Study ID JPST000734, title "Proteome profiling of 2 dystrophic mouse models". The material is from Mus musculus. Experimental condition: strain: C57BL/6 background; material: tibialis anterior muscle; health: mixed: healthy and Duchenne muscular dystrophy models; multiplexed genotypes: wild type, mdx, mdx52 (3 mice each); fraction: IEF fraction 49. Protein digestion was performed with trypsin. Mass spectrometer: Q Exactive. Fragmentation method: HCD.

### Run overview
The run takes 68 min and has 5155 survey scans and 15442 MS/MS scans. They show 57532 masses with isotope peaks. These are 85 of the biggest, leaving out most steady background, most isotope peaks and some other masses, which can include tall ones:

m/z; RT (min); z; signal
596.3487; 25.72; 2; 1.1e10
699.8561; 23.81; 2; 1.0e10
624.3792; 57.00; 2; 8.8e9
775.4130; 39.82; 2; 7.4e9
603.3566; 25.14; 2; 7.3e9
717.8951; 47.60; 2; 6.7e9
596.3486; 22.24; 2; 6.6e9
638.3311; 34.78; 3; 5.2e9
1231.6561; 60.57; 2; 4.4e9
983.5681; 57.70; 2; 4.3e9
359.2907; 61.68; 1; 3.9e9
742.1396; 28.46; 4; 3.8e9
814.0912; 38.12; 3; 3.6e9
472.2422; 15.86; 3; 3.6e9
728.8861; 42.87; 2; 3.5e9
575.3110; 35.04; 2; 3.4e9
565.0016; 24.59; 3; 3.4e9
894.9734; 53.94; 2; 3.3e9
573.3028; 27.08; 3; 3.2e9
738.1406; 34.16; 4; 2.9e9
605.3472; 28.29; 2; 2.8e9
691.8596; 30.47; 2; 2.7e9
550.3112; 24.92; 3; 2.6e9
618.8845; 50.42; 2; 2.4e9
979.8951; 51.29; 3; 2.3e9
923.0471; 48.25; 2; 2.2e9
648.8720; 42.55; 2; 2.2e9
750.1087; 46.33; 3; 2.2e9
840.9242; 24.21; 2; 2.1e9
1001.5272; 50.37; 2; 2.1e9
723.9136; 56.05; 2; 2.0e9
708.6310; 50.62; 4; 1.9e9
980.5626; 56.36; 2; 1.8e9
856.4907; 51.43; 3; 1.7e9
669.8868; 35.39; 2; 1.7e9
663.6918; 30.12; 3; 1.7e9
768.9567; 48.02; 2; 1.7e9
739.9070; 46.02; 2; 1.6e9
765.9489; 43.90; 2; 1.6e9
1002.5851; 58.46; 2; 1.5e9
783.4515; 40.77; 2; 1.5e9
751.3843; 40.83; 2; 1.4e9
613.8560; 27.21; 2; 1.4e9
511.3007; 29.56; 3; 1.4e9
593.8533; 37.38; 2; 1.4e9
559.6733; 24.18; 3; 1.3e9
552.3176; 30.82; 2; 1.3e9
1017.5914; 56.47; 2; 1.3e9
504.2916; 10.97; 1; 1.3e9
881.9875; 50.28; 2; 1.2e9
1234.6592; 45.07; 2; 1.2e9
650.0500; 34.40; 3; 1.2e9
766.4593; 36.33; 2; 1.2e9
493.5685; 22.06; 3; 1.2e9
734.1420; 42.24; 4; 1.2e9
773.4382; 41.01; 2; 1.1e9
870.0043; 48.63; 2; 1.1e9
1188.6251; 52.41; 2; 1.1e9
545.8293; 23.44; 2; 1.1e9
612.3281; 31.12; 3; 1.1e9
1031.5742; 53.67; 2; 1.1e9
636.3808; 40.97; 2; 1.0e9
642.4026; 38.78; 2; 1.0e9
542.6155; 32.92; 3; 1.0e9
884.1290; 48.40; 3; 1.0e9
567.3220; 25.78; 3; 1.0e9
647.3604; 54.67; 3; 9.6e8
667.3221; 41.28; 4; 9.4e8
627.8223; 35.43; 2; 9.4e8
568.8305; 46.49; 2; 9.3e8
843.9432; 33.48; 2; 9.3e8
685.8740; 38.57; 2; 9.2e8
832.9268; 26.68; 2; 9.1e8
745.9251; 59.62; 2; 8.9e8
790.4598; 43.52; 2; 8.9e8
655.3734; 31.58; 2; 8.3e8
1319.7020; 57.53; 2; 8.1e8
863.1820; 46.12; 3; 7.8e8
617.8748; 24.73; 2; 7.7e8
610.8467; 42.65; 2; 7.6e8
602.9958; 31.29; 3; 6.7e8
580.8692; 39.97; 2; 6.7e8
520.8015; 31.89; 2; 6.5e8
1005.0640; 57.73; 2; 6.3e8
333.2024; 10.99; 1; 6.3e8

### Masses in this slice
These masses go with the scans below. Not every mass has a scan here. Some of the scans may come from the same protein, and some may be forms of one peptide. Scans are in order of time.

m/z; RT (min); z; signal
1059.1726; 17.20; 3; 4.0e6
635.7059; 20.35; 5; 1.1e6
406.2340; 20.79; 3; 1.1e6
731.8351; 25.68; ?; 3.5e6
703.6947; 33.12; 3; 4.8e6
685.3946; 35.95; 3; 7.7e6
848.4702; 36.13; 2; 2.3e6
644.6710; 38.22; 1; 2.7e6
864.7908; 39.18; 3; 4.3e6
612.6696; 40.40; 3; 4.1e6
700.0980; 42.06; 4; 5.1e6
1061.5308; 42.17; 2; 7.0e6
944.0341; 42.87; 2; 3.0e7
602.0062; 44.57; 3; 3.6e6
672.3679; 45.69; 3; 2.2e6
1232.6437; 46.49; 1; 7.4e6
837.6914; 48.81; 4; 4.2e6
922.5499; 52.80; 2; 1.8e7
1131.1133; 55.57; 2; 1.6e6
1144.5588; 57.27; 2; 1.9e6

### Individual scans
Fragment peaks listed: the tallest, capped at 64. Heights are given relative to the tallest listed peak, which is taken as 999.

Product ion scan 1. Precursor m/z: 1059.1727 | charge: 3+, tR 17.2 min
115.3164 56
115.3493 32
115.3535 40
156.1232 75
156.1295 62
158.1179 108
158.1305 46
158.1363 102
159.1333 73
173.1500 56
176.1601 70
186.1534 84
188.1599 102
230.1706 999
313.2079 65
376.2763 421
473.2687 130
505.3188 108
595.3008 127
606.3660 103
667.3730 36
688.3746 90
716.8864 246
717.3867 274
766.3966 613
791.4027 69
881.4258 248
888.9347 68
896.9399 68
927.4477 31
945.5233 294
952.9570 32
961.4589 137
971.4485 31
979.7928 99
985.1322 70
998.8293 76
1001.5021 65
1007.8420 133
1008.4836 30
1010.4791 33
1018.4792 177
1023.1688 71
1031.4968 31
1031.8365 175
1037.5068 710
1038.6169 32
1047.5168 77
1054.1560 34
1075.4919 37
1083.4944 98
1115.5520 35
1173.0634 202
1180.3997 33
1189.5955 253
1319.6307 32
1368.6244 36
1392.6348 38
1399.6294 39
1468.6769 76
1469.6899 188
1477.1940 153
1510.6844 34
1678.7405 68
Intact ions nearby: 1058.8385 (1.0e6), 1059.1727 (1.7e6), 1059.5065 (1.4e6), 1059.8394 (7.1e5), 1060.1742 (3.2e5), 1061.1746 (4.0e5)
Possible identities:
* [TMT6plex]-M[Oxidation]C[Carbamidomethyl]K[TMT6plex]DEDEC[Carbamidomethyl]AEGK[TMT6plex]HDC[Carbamidomethyl]TEK[TMT6plex] selected as M+1, probability 0.99
Ions assigned: {"whole tag": 230.1706, "y1+": 376.2763, "y2+": 505.3188, "y3+": 606.3660, "internal-GK[TMT6plex]HD": 667.3730, "y7++": 688.3746, "y8++": 716.8864, "y8++ isotope": 717.3867, "y4+": 766.3966, "y5+": 881.4258, "y11++": 896.9399, "b4-CH4SO+": 945.5233, "y12-NH3++": 952.9570, "y12++": 961.4589, "y6+": 1018.4792, "p-CH4SO+++": 1037.5068, "y14++": 1083.4944, "b6-CH4SO+": 1189.5955, "y16++": 1319.6307, "b10-CH4SO+": 1678.7405}

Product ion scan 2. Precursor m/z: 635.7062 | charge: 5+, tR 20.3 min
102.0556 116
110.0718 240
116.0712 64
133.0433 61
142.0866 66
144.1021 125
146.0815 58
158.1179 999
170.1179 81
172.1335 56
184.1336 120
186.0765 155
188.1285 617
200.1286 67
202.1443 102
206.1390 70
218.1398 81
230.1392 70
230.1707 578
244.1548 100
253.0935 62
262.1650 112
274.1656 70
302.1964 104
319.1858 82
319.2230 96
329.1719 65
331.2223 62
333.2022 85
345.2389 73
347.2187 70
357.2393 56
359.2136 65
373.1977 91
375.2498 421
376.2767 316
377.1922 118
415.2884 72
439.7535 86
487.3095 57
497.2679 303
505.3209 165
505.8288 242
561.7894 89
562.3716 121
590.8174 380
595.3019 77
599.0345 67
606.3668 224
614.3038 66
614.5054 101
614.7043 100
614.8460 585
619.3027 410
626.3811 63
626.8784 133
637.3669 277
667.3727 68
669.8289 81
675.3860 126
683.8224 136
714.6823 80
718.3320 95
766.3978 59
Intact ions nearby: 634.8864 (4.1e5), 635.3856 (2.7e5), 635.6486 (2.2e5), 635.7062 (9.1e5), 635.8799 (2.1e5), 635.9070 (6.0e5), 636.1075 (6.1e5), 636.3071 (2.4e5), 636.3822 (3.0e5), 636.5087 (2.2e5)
Possible identities:
* [TMT6plex]-MC[Carbamidomethyl]K[TMT6plex]DEDEC[Carbamidomethyl]AEGK[TMT6plex]H[Oxidation]DC[Carbamidomethyl]TEK[TMT6plex], probability 0.98
Ions assigned: {"E immonium": 102.0556, "H immonium": 110.0718, "C(cam) immonium": 133.0433, "whole tag": 230.1707, "y2-H2O++": 244.1548, "y1+": 376.2767, "b3++": 439.7535, "y2-H2O+": 487.3095, "b4++": 497.2679, "y2+": 505.3209, "b5++": 561.7894, "y3+": 606.3668, "b6++": 619.3027, "b7++": 683.8224, "y4+": 766.3978}

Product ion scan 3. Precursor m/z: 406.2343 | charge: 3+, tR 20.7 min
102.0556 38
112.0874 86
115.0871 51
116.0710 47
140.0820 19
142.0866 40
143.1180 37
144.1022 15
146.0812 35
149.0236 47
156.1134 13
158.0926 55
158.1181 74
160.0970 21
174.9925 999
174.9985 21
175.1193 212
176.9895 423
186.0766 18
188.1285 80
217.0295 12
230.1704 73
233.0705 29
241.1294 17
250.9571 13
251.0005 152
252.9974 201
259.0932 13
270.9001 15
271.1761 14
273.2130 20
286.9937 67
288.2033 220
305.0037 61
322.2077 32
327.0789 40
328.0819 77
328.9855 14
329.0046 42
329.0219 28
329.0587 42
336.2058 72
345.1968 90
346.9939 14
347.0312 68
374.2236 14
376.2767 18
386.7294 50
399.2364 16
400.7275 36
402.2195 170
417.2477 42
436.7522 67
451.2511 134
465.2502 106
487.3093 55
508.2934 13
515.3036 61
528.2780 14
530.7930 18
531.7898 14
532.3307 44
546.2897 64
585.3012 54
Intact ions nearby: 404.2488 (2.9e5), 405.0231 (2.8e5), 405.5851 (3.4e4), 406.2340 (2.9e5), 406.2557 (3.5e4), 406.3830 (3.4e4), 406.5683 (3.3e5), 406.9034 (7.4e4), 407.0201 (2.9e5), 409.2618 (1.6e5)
Possible identities:
* [TMT6plex]-DGLREEIR, probability 0.99
Ions assigned: {"E immonium": 102.0556, "R-NH3 immonium": 112.0874, "y1-NH3+": 158.0926, "y1+": 175.1193, "whole tag": 230.1704, "y2-NH3+": 271.1761, "y2+": 288.2033, "b4++": 336.2058, "b1+": 345.1968, "a2+": 374.2236, "y3-H2O+": 399.2364, "b5++": 400.7275, "b2+": 402.2195, "y3+": 417.2477, "y7++": 436.7522, "b6++": 465.2502, "a3+": 487.3093, "b3+": 515.3036, "y4-H2O+": 528.2780, "y4+": 546.2897}

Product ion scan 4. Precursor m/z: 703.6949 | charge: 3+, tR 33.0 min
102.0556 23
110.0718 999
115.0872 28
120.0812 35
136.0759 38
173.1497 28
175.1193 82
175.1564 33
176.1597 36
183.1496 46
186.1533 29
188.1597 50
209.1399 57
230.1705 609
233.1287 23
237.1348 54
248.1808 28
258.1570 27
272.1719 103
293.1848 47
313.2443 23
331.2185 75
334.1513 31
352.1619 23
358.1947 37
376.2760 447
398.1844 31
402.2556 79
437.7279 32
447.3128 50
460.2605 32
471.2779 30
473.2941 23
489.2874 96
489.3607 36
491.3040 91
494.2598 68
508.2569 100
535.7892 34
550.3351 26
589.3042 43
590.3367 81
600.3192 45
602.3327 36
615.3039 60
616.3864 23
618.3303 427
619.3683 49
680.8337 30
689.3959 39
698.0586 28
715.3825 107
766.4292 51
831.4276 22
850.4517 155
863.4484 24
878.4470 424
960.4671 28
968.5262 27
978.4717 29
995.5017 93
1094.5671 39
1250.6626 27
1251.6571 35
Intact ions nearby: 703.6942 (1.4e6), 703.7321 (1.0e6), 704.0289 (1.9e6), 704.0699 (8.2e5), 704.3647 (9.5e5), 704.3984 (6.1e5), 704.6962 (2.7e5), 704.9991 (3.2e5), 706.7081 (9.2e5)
Possible identities:
* [TMT6plex]-TASEPYHVDNFQDK[TMT6plex], probability 0.99
Ions assigned: {"E immonium": 102.0556, "H immonium": 110.0718, "F immonium": 120.0812, "Y immonium": 136.0759, "internal-HV-CO": 209.1399, "whole tag": 230.1705, "internal-HV": 237.1348, "b1+": 331.2185, "internal-HVD": 352.1619, "y1+": 376.2760, "internal-PYH": 398.1844, "b2+": 402.2556, "b3-H2O+": 471.2779, "y2-H2O+": 473.2941, "b3+": 489.2874, "y2+": 491.3040, "b7++": 508.2569, "a4+": 590.3367, "b4-H2O+": 600.3192, "y3-NH3+": 602.3327, "b9++": 615.3039, "b4+": 618.3303, "y3+": 619.3683, "b5+": 715.3825, "y4+": 766.4292, "a6+": 850.4517, "y5-NH3+": 863.4484, "b6+": 878.4470, "y6-NH3+": 978.4717, "y6+": 995.5017, "y7+": 1094.5671}

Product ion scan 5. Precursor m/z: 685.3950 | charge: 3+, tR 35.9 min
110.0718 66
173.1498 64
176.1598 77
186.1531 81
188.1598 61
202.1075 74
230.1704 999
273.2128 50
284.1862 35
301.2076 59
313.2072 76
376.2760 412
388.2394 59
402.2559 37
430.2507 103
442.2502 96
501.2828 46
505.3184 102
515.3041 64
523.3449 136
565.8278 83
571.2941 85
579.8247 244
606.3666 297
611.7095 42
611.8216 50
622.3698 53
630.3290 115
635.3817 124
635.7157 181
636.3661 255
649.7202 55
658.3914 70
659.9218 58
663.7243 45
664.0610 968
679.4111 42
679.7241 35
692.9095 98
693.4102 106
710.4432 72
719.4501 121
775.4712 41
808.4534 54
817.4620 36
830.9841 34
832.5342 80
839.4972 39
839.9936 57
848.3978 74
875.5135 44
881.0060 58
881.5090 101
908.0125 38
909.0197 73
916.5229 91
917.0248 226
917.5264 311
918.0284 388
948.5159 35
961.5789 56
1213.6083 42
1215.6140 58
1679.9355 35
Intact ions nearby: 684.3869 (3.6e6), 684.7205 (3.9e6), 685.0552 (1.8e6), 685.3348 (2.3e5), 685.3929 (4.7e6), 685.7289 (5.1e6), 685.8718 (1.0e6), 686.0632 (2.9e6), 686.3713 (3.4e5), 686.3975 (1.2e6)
Possible identities:
* [TMT6plex]-M[Oxidation]EETK[TMT6plex]ELITEK[TMT6plex], probability 0.99
Ions assigned: {"whole tag": 230.1704, "y1+": 376.2760, "b2-CH4SO+": 442.2502, "y2+": 505.3184, "b3-CH4SO+": 571.2941, "y3+": 606.3666, "b6++": 611.8216, "y7++": 659.9218, "p-CH4SO+++": 664.0610, "p-NH3+++": 679.7241, "y8++": 710.4432, "y4+": 719.4501, "y5+": 832.5342, "y6+": 961.5789}

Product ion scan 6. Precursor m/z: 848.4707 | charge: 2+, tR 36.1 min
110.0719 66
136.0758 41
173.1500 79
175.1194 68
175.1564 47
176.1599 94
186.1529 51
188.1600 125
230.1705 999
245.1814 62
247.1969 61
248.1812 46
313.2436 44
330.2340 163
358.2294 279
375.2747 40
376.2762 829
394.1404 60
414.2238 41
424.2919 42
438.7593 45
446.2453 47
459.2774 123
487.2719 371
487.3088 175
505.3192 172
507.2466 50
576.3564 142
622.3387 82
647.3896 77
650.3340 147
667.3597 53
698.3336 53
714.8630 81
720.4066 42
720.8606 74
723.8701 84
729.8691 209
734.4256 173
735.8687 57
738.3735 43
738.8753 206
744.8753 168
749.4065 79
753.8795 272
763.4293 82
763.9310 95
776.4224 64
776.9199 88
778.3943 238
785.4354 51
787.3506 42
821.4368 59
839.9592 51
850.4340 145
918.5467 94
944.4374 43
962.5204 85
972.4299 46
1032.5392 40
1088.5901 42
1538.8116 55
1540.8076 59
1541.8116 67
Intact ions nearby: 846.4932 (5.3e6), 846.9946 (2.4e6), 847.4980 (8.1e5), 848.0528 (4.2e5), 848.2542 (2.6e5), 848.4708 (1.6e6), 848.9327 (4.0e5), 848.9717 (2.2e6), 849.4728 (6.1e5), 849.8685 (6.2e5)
Possible identities:
* [TMT6plex]-QEYQALSAAEK[TMT6plex], probability 0.99
Ions assigned: {"Y immonium": 136.0758, "whole tag": 230.1705, "a1+": 330.2340, "b1+": 358.2294, "y1+": 376.2762, "a2+": 459.2774, "b2+": 487.2719, "y2-H2O+": 487.3088, "y2+": 505.3192, "y3+": 576.3564, "a3+": 622.3387, "y4+": 647.3896, "b3+": 650.3340, "y5+": 734.4256, "b4+": 778.3943, "p-NH3++": 839.9592, "y7+": 918.5467, "b6+": 962.5204}

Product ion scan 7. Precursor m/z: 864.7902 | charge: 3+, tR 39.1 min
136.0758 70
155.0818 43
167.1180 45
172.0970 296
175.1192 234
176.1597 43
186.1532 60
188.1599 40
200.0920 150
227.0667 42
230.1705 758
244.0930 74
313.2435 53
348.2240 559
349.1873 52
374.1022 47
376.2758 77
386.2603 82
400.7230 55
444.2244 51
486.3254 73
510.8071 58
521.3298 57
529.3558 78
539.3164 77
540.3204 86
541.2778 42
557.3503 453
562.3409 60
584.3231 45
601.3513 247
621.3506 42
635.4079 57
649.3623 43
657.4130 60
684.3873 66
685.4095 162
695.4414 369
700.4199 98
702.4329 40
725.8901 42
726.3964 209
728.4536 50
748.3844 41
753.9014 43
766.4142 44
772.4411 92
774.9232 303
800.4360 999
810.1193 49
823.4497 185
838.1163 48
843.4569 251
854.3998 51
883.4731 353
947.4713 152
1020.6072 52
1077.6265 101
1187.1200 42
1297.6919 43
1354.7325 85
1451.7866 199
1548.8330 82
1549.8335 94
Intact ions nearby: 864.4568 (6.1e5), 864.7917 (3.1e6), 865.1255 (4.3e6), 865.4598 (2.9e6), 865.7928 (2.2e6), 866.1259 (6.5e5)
Possible identities:
* [TMT6plex]-VK[Succinyl]QDM[Oxidation]PPPGGYGPIDYK[TMT6plex]R, probability 0.90
Ions assigned: {"Y immonium": 136.0758, "internal-PG": 155.0818, "y1+": 175.1192, "whole tag": 230.1705, "internal-QD": 244.0930, "y3++": 348.2240, "internal-PPPG": 349.1873, "b4++": 400.7230, "y6++": 510.8071, "internal-YK[TMT6plex]": 521.3298, "a2+": 529.3558, "y7++": 539.3164, "b2-NH3+": 540.3204, "b2+": 557.3503, "y9++": 649.3623, "a3+": 657.4130, "b3+": 685.4095, "y3+": 695.4414, "y11++": 726.3964, "y12-NH3++": 766.4142, "a4+": 772.4411, "y12++": 774.9232, "b4+": 800.4360, "y13++": 823.4497, "p-CH4SO+++": 843.4569, "b5-CH4SO+": 883.4731, "b5+": 947.4713, "y6+": 1020.6072, "y7+": 1077.6265, "y10+": 1354.7325, "y11+": 1451.7866, "y12+": 1548.8330, "y12+ isotope": 1549.8335}

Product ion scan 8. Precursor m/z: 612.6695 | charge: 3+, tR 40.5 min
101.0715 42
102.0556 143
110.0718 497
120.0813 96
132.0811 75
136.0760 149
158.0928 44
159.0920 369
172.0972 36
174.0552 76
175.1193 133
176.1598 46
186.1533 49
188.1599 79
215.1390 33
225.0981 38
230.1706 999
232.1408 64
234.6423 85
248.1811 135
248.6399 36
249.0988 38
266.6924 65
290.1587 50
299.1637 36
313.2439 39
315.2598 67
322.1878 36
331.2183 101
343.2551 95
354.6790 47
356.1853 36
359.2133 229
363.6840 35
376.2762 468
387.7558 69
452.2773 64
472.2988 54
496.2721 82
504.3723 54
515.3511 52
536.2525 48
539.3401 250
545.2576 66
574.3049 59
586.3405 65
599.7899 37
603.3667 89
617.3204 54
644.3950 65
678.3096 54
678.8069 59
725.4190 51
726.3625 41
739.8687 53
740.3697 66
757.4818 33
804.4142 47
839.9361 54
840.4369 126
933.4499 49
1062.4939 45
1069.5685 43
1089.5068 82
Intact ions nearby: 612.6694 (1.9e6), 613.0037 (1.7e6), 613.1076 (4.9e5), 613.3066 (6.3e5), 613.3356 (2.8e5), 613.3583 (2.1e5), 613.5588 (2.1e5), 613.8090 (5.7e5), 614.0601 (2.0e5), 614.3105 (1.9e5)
Possible identities:
* [TMT6plex]-EINW[Dioxidation]EELERK[TMT6plex], probability 0.90
Ions assigned: {"E immonium": 102.0556, "W immonium": 159.0920, "whole tag": 230.1706, "y2++": 266.6924, "b1+": 359.2133, "y1+": 376.2762, "y4++": 387.7558, "y5++": 452.2773, "b2+": 472.2988, "y2-NH3+": 515.3511, "b3+": 586.3405, "y7-NH3++": 617.3204, "y3-NH3+": 644.3950, "y4-NH3+": 757.4818, "b4+": 804.4142, "b5+": 933.4499, "b6+": 1062.4939}

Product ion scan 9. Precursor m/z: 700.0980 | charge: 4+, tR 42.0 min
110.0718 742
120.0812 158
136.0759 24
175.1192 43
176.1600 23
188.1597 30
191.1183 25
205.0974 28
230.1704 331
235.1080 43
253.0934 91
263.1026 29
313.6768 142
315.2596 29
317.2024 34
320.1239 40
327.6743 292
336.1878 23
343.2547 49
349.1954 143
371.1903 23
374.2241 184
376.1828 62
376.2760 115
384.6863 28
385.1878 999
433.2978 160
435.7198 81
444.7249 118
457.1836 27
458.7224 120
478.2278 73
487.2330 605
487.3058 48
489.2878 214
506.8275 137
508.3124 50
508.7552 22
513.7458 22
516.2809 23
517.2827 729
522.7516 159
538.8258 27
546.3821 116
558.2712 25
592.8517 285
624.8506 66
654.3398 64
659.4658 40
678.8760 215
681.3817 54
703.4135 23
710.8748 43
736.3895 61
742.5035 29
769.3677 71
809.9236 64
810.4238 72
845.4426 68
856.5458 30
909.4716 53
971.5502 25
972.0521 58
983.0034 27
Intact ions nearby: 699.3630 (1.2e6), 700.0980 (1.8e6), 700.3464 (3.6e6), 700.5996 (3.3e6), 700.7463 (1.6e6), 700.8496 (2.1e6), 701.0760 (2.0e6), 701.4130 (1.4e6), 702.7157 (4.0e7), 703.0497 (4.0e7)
Possible identities:
* [TMT6plex]-SGE[Methyl]HDFGAAFDGDGDRNM[Oxidation]ILGK[TMT6plex], probability 0.90
Ions assigned: {"H immonium": 110.0718, "F immonium": 120.0812, "internal-FG": 205.0974, "whole tag": 230.1704, "internal-DF-CO": 235.1080, "internal-HD": 253.0934, "internal-DF": 263.1026, "b1+": 317.2024, "internal-DFG": 320.1239, "b4++": 327.6743, "b2+": 374.2241, "b5-H2O++": 376.1828, "y1+": 376.2760, "b5++": 385.1878, "y2+": 433.2978, "internal-HDFG": 457.1836, "b6++": 458.7224, "b7-H2O++": 478.2278, "b7++": 487.2330, "a3+": 489.2878, "y7-CH4SO++": 506.8275, "b8-H2O++": 513.7458, "b3+": 517.2827, "b8++": 522.7516, "y7++": 538.8258, "y3+": 546.3821, "b9++": 558.2712, "y9-CH4SO++": 592.8517, "y9++": 624.8506, "b4+": 654.3398, "y4+": 659.4658, "y11-CH4SO++": 678.8760, "y11++": 710.8748, "y5-CH4SO+": 742.5035, "b5+": 769.3677, "y6-CH4SO+": 856.5458}

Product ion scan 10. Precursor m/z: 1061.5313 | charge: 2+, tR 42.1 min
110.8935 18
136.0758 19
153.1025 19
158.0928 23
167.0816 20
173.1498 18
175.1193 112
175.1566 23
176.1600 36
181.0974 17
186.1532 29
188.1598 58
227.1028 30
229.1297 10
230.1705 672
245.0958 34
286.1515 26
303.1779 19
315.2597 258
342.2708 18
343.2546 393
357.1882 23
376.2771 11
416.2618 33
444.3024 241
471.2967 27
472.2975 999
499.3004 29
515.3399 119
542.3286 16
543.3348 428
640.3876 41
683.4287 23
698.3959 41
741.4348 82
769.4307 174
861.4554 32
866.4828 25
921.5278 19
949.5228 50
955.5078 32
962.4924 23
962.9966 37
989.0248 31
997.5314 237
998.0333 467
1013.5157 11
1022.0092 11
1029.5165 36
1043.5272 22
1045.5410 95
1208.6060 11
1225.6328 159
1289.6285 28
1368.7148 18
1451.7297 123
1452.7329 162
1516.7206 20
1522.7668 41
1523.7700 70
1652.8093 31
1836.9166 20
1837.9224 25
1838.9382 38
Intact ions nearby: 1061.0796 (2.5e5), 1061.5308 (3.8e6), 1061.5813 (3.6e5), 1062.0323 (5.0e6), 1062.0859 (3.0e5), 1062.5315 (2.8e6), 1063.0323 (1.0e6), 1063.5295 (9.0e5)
Possible identities:
* [TMT6plex]-LEAPEPM[Oxidation]PSYAQM[Oxidation]LQR, probability 0.99
Ions assigned: {"Y immonium": 136.0758, "y1-NH3+": 158.0928, "y1+": 175.1193, "internal-PE": 227.1028, "whole tag": 230.1705, "internal-PM[Oxidation]": 245.0958, "y2-NH3+": 286.1515, "y2+": 303.1779, "a1+": 315.2597, "b1+": 343.2546, "y3+": 416.2618, "a2+": 444.3024, "b2+": 472.2975, "y4-CH4SO+": 499.3004, "a3+": 515.3399, "b3+": 543.3348, "b4+": 640.3876, "y6-CH4SO+": 698.3959, "a5+": 741.4348, "b5+": 769.4307, "y7-CH4SO+": 861.4554, "b6+": 866.4828, "b7-CH4SO+": 949.5228, "b7+": 1013.5157, "y9-CH4SO+": 1045.5410, "y11-CH4SO+": 1289.6285}

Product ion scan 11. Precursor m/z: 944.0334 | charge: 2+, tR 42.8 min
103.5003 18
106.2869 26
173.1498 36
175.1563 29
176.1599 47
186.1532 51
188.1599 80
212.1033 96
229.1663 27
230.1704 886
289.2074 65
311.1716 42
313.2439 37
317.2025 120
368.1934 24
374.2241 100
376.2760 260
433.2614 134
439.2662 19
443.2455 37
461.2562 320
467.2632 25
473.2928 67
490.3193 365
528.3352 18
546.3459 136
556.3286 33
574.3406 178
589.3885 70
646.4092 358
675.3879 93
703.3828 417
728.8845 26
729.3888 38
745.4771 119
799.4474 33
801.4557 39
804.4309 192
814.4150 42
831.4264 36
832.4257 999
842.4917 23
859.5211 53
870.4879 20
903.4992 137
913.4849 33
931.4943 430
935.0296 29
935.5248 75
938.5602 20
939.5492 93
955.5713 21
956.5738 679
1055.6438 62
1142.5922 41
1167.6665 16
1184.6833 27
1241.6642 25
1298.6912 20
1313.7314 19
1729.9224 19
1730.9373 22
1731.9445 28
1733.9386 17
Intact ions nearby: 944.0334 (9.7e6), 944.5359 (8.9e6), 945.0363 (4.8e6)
Possible identities:
* [TMT6plex]-SGSLEEVPNVGVNK[TMT6plex], probability 0.99
Ions assigned: {"internal-PN": 212.1033, "whole tag": 230.1704, "a1+": 289.2074, "internal-VPN": 311.1716, "b1+": 317.2025, "internal-PNVG": 368.1934, "b2+": 374.2241, "y1+": 376.2760, "a3+": 433.2614, "b3-H2O+": 443.2455, "b3+": 461.2562, "internal-PNVGV": 467.2632, "y2-NH3+": 473.2928, "y2+": 490.3193, "a4+": 546.3459, "b4-H2O+": 556.3286, "b4+": 574.3406, "y3+": 589.3885, "y4+": 646.4092, "a5+": 675.3879, "b5+": 703.3828, "y5+": 745.4771, "a6+": 804.4309, "b6-H2O+": 814.4150, "b6+": 832.4257, "y6-NH3+": 842.4917, "y6+": 859.5211, "a7+": 903.4992, "b7-H2O+": 913.4849, "b7+": 931.4943, "p-H2O++": 935.0296, "p-NH3++": 935.5248, "y7-NH3+": 939.5492, "y7+": 956.5738, "y8+": 1055.6438, "b9+": 1142.5922, "y9-NH3+": 1167.6665, "y9+": 1184.6833, "b10+": 1241.6642, "b11+": 1298.6912, "y10+": 1313.7314}

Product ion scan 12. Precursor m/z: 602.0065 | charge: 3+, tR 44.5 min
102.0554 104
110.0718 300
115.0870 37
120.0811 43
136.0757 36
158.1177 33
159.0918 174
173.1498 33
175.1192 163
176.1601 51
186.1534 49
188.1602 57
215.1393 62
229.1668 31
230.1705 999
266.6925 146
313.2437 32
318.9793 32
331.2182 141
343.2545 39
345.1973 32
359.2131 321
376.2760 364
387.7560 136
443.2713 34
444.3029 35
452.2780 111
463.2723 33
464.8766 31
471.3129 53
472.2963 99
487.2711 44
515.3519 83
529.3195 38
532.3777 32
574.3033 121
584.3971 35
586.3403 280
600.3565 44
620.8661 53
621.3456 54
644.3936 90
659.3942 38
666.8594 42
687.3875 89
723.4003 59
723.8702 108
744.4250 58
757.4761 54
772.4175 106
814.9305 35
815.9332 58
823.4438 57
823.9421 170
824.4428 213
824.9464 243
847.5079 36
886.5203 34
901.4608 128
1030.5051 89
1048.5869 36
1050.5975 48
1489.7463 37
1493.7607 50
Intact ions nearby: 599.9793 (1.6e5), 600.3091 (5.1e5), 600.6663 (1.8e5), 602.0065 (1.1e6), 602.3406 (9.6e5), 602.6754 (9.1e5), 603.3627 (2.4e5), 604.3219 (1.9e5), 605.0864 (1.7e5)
Compared with scan 8, this peptide measures about 31.99 Da lighter. Shared peaks include scan 8's b1+, b2+, b3+, y1+, y2++, y4++ and y5++. Shifted by that mass: scan 8's b4+ to 772.4175, b5+ to 901.4608, b6+ to 1030.5051.
Possible identities:
* [TMT6plex]-EINWEELERK[TMT6plex], probability 0.99
Ions assigned: {"E immonium": 102.0554, "W immonium": 159.0918, "whole tag": 230.1705, "y2++": 266.6925, "b1+": 359.2131, "y1+": 376.2760, "y4++": 387.7560, "y5-H2O++": 443.2713, "a2+": 444.3029, "y5++": 452.2780, "b2+": 472.2963, "y2-NH3+": 515.3519, "y2+": 532.3777, "b3+": 586.3403, "y3-NH3+": 644.3936, "y8++": 666.8594, "y9++": 723.4003, "a4+": 744.4250, "y4-NH3+": 757.4761, "b4+": 772.4175, "y5-NH3+": 886.5203, "b5+": 901.4608, "b6+": 1030.5051}

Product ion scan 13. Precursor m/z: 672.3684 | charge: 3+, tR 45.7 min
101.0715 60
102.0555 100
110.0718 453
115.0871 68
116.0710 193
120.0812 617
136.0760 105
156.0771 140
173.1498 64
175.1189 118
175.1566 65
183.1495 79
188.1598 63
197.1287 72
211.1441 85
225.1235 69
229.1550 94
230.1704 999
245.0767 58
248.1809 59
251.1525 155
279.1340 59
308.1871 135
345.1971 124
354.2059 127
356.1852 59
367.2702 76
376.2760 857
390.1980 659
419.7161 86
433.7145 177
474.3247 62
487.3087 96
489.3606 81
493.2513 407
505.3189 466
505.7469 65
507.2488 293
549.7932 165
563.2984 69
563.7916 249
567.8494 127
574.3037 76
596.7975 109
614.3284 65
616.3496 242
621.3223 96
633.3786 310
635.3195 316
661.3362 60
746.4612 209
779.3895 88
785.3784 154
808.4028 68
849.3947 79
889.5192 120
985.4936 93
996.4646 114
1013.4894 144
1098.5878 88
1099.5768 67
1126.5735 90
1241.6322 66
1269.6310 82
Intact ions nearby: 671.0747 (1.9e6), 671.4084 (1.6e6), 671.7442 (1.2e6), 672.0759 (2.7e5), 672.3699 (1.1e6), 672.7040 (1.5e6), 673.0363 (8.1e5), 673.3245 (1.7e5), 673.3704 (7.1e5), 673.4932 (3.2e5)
Possible identities:
* [TMT6plex]-DRYDSFIE[Methyl]LQEK[TMT6plex], probability 0.90
Ions assigned: {"Q immonium": 101.0715, "E immonium": 102.0555, "F immonium": 120.0812, "Y immonium": 136.0760, "whole tag": 230.1704, "b2++": 251.1525, "y3-H2O++": 308.1871, "b1+": 345.1971, "y1+": 376.2760, "b4++": 390.1980, "b5++": 433.7145, "y2-H2O+": 487.3087, "y2+": 505.3189, "b6++": 507.2488, "b7++": 563.7916, "y3-NH3+": 616.3496, "y3+": 633.3786, "b8++": 635.3195, "y4+": 746.4612, "b4+": 779.3895, "b5-NH3+": 849.3947, "y5+": 889.5192, "a6+": 985.4936, "b6-NH3+": 996.4646, "b6+": 1013.4894, "b7+": 1126.5735, "a8+": 1241.6322, "b8+": 1269.6310}

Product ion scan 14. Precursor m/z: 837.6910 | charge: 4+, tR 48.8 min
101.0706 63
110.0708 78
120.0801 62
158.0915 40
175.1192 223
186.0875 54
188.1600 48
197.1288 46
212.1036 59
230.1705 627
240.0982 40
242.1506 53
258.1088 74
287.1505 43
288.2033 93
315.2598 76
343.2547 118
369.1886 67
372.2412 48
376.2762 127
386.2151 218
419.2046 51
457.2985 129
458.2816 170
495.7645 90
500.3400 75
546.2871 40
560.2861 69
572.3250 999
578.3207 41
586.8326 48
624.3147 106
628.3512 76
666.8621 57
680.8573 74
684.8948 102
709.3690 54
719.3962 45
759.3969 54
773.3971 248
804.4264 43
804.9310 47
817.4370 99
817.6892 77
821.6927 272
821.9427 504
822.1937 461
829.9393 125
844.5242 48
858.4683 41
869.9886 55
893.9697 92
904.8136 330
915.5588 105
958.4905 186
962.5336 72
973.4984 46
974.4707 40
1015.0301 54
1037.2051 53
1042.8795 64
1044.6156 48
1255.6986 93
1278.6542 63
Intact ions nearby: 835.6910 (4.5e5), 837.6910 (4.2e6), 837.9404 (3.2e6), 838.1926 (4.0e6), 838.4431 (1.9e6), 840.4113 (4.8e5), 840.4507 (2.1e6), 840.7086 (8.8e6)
Possible identities:
* [TMT6plex]-LNDFRDEQIGQLQELM[Oxidation]QEATK[TMT6plex]PNR, probability 0.99
Ions assigned: {"Q immonium": 101.0706, "F immonium": 120.0801, "y1-NH3+": 158.0915, "y1+": 175.1192, "internal-GQ": 186.0875, "internal-PN": 212.1036, "whole tag": 230.1705, "internal-EQ-H2O": 240.0982, "internal-QI": 242.1506, "internal-EQ": 258.1088, "a1+": 315.2598, "b1+": 343.2547, "y3-NH3+": 369.1886, "y4++": 372.2412, "y3+": 386.2151, "internal-DFR": 419.2046, "b2+": 457.2985, "y6++": 458.2816, "b6++": 495.7645, "b7++": 560.2861, "b3+": 572.3250, "y8-NH3++": 578.3207, "y8++": 586.8326, "b8++": 624.3147, "b9++": 680.8573, "b10++": 709.3690, "b4+": 719.3962, "b11++": 773.3971, "p-CH4SO++++": 821.6927, "p-CH4SO++++ isotope": 821.9427, "p-CH4SO++++ 2nd isotope": 822.1937, "b12++": 829.9393, "y5+": 844.5242, "b5-NH3+": 858.4683, "b13++": 893.9697, "y6+": 915.5588, "b14++": 958.4905, "b6-NH3+": 973.4984, "b15++": 1015.0301, "y9-CH4SO+": 1255.6986}

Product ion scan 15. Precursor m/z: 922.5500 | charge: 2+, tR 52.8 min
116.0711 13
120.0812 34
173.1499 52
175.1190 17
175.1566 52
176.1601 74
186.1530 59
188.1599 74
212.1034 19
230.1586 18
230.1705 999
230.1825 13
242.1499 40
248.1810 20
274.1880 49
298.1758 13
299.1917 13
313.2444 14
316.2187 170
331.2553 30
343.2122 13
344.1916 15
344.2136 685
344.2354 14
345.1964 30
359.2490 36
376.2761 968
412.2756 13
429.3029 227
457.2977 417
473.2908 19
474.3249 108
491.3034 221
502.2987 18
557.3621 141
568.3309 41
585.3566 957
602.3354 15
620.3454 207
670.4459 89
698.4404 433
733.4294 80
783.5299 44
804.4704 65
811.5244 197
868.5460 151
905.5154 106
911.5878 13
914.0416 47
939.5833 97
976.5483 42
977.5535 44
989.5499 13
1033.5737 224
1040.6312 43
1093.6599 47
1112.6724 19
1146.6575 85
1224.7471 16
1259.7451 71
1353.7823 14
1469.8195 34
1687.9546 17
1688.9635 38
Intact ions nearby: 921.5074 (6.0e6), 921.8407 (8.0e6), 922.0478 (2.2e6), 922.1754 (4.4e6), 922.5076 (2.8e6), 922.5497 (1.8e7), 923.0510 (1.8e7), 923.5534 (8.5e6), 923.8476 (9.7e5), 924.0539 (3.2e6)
Possible identities:
* [TMT6plex]-NLQLLGATAIEDK[TMT6plex], probability 0.99
Ions assigned: {"whole tag": 230.1705, "internal-LQ": 242.1499, "a1+": 316.2187, "b1+": 344.2136, "y1-NH3+": 359.2490, "y1+": 376.2761, "a2+": 429.3029, "b2+": 457.2977, "y2-H2O+": 473.2908, "y2+": 491.3034, "a3+": 557.3621, "b3-NH3+": 568.3309, "b3+": 585.3566, "y3-H2O+": 602.3354, "y3+": 620.3454, "a4+": 670.4459, "b4+": 698.4404, "y4+": 733.4294, "a5+": 783.5299, "y5+": 804.4704, "b5+": 811.5244, "b6+": 868.5460, "y6+": 905.5154, "a7+": 911.5878, "p-NH3++": 914.0416, "b7+": 939.5833, "y7+": 976.5483, "y7+ isotope": 977.5535, "y8+": 1033.5737, "b8+": 1040.6312, "b9-H2O+": 1093.6599, "y9+": 1146.6575, "b10+": 1224.7471, "y10+": 1259.7451}

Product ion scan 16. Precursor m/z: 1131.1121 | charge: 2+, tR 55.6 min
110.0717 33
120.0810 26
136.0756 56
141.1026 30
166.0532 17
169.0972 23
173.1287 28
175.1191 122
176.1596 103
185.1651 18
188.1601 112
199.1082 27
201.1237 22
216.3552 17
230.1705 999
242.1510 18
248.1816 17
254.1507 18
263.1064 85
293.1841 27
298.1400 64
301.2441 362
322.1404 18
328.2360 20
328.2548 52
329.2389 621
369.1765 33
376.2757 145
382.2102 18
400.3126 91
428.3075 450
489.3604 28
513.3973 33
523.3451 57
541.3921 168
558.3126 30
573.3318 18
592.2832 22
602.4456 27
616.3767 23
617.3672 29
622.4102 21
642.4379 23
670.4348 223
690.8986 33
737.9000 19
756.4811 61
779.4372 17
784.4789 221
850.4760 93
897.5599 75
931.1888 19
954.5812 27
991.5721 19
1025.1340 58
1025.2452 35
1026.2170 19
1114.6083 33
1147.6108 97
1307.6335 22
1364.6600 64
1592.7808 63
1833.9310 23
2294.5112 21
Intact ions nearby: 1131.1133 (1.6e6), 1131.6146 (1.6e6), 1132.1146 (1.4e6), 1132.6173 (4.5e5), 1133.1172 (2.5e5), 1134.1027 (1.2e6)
Possible identities:
* [TMT6plex]-VVLENIGC[Carbamidomethyl]PAEAYSLQLR, probability 0.99
Ions assigned: {"Y immonium": 136.0756, "internal-PA-CO": 141.1026, "internal-PA": 169.0972, "internal-SL-CO": 173.1287, "y1+": 175.1191, "internal-SL": 201.1237, "whole tag": 230.1705, "internal-LQ": 242.1510, "internal-PAE": 298.1400, "a1+": 301.2441, "internal-AYS": 322.1404, "b1+": 329.2389, "internal-PAEA": 369.1765, "a2+": 400.3126, "b2+": 428.3075, "a3+": 513.3973, "b3+": 541.3921, "y5+": 616.3767, "a4+": 642.4379, "b4+": 670.4348, "a5+": 756.4811, "y6+": 779.4372, "b5+": 784.4789, "y7+": 850.4760, "b6+": 897.5599, "b7+": 954.5812, "b8+": 1114.6083, "y10+": 1147.6108, "y11+": 1307.6335, "y12+": 1364.6600, "y16+": 1833.9310}

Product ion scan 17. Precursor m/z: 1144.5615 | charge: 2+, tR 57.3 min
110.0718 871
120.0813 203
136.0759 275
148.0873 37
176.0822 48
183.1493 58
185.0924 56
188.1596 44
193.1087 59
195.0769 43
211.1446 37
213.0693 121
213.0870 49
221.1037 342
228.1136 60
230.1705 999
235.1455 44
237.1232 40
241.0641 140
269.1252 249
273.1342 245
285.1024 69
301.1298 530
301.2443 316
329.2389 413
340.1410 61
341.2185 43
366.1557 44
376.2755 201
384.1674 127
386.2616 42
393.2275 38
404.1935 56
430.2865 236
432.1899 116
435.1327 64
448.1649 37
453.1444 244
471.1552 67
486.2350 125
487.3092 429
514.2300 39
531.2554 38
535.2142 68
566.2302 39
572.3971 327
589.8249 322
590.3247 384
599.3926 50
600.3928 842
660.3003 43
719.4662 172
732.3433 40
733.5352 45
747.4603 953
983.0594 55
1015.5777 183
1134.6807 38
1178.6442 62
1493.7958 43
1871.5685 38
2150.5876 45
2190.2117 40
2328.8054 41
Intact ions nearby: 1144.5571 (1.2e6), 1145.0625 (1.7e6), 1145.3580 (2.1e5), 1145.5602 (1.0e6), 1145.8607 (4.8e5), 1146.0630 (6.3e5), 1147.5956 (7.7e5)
Possible identities:
* [TMT6plex]-VTGLFPGNYVESIM[Oxidation]HYTD, probability 0.99
Ions assigned: {"H immonium": 110.0718, "F immonium": 120.0813, "Y immonium": 136.0759, "whole tag": 230.1705, "internal-PGN": 269.1252, "internal-HY-CO": 273.1342, "internal-M[Oxidation]H": 285.1024, "internal-HY": 301.1298, "a1+": 301.2443, "b1+": 329.2389, "b2+": 430.2865, "internal-PGNY": 432.1899, "internal-M[Oxidation]HY": 448.1649, "b3+": 487.3092, "internal-PGNYV": 531.2554, "y4+": 535.2142, "a4+": 572.3971, "b4+": 600.3928, "internal-PGNYVE": 660.3003, "a5+": 719.4662, "b5+": 747.4603, "b8+": 1015.5777, "b9+": 1178.6442, "b12+": 1493.7958}

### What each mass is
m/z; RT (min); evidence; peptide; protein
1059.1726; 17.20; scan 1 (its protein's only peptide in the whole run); [TMT6plex]-M[Oxidation]C[Carbamidomethyl]K[TMT6plex]DEDEC[Carbamidomethyl]AEGK[TMT6plex]HDC[Carbamidomethyl]TEK[TMT6plex] selected as M+1; Fbn1 (rests on one peptide)
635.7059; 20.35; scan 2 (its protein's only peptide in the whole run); [TMT6plex]-MC[Carbamidomethyl]K[TMT6plex]DEDEC[Carbamidomethyl]AEGK[TMT6plex]H[Oxidation]DC[Carbamidomethyl]TEK[TMT6plex]; Fbn1 (rests on one peptide)
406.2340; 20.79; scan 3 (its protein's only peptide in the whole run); [TMT6plex]-DGLREEIR; Sync (rests on one peptide)
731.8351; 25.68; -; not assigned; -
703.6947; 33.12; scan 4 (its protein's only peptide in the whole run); [TMT6plex]-TASEPYHVDNFQDK[TMT6plex]; Ttl (rests on one peptide)
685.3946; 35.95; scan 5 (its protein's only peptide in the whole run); [TMT6plex]-M[Oxidation]EETK[TMT6plex]ELITEK[TMT6plex]; Fam210a (rests on one peptide)
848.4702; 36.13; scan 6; [TMT6plex]-QEYQALSAAEK[TMT6plex]; Mrps27
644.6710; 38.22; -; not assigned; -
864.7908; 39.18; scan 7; [TMT6plex]-VK[Succinyl]QDM[Oxidation]PPPGGYGPIDYK[TMT6plex]R; Ndufa13
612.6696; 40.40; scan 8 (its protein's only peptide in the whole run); [TMT6plex]-EINW[Dioxidation]EELERK[TMT6plex]; Prkcq (rests on one peptide)
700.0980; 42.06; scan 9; [TMT6plex]-SGE[Methyl]HDFGAAFDGDGDRNM[Oxidation]ILGK[TMT6plex]; Pgm1
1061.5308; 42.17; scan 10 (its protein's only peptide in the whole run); [TMT6plex]-LEAPEPM[Oxidation]PSYAQM[Oxidation]LQR; Cers1 (rests on one peptide)
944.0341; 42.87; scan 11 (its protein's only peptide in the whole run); [TMT6plex]-SGSLEEVPNVGVNK[TMT6plex]; Blvra (rests on one peptide)
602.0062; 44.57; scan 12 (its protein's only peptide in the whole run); [TMT6plex]-EINWEELERK[TMT6plex]; Prkcq (rests on one peptide)
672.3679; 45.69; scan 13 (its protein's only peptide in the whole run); [TMT6plex]-DRYDSFIE[Methyl]LQEK[TMT6plex]; Farsb (rests on one peptide)
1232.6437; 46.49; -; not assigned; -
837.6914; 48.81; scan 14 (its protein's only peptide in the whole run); [TMT6plex]-LNDFRDEQIGQLQELM[Oxidation]QEATK[TMT6plex]PNR; Sdhaf3 (rests on one peptide)
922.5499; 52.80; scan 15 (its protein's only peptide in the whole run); [TMT6plex]-NLQLLGATAIEDK[TMT6plex]; Atp8a1 (or a close relative) (rests on one peptide)
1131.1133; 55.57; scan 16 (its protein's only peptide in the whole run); [TMT6plex]-VVLENIGC[Carbamidomethyl]PAEAYSLQLR; Apon (rests on one peptide)
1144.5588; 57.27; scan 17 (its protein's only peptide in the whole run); [TMT6plex]-VTGLFPGNYVESIM[Oxidation]HYTD; Abi1 (rests on one peptide)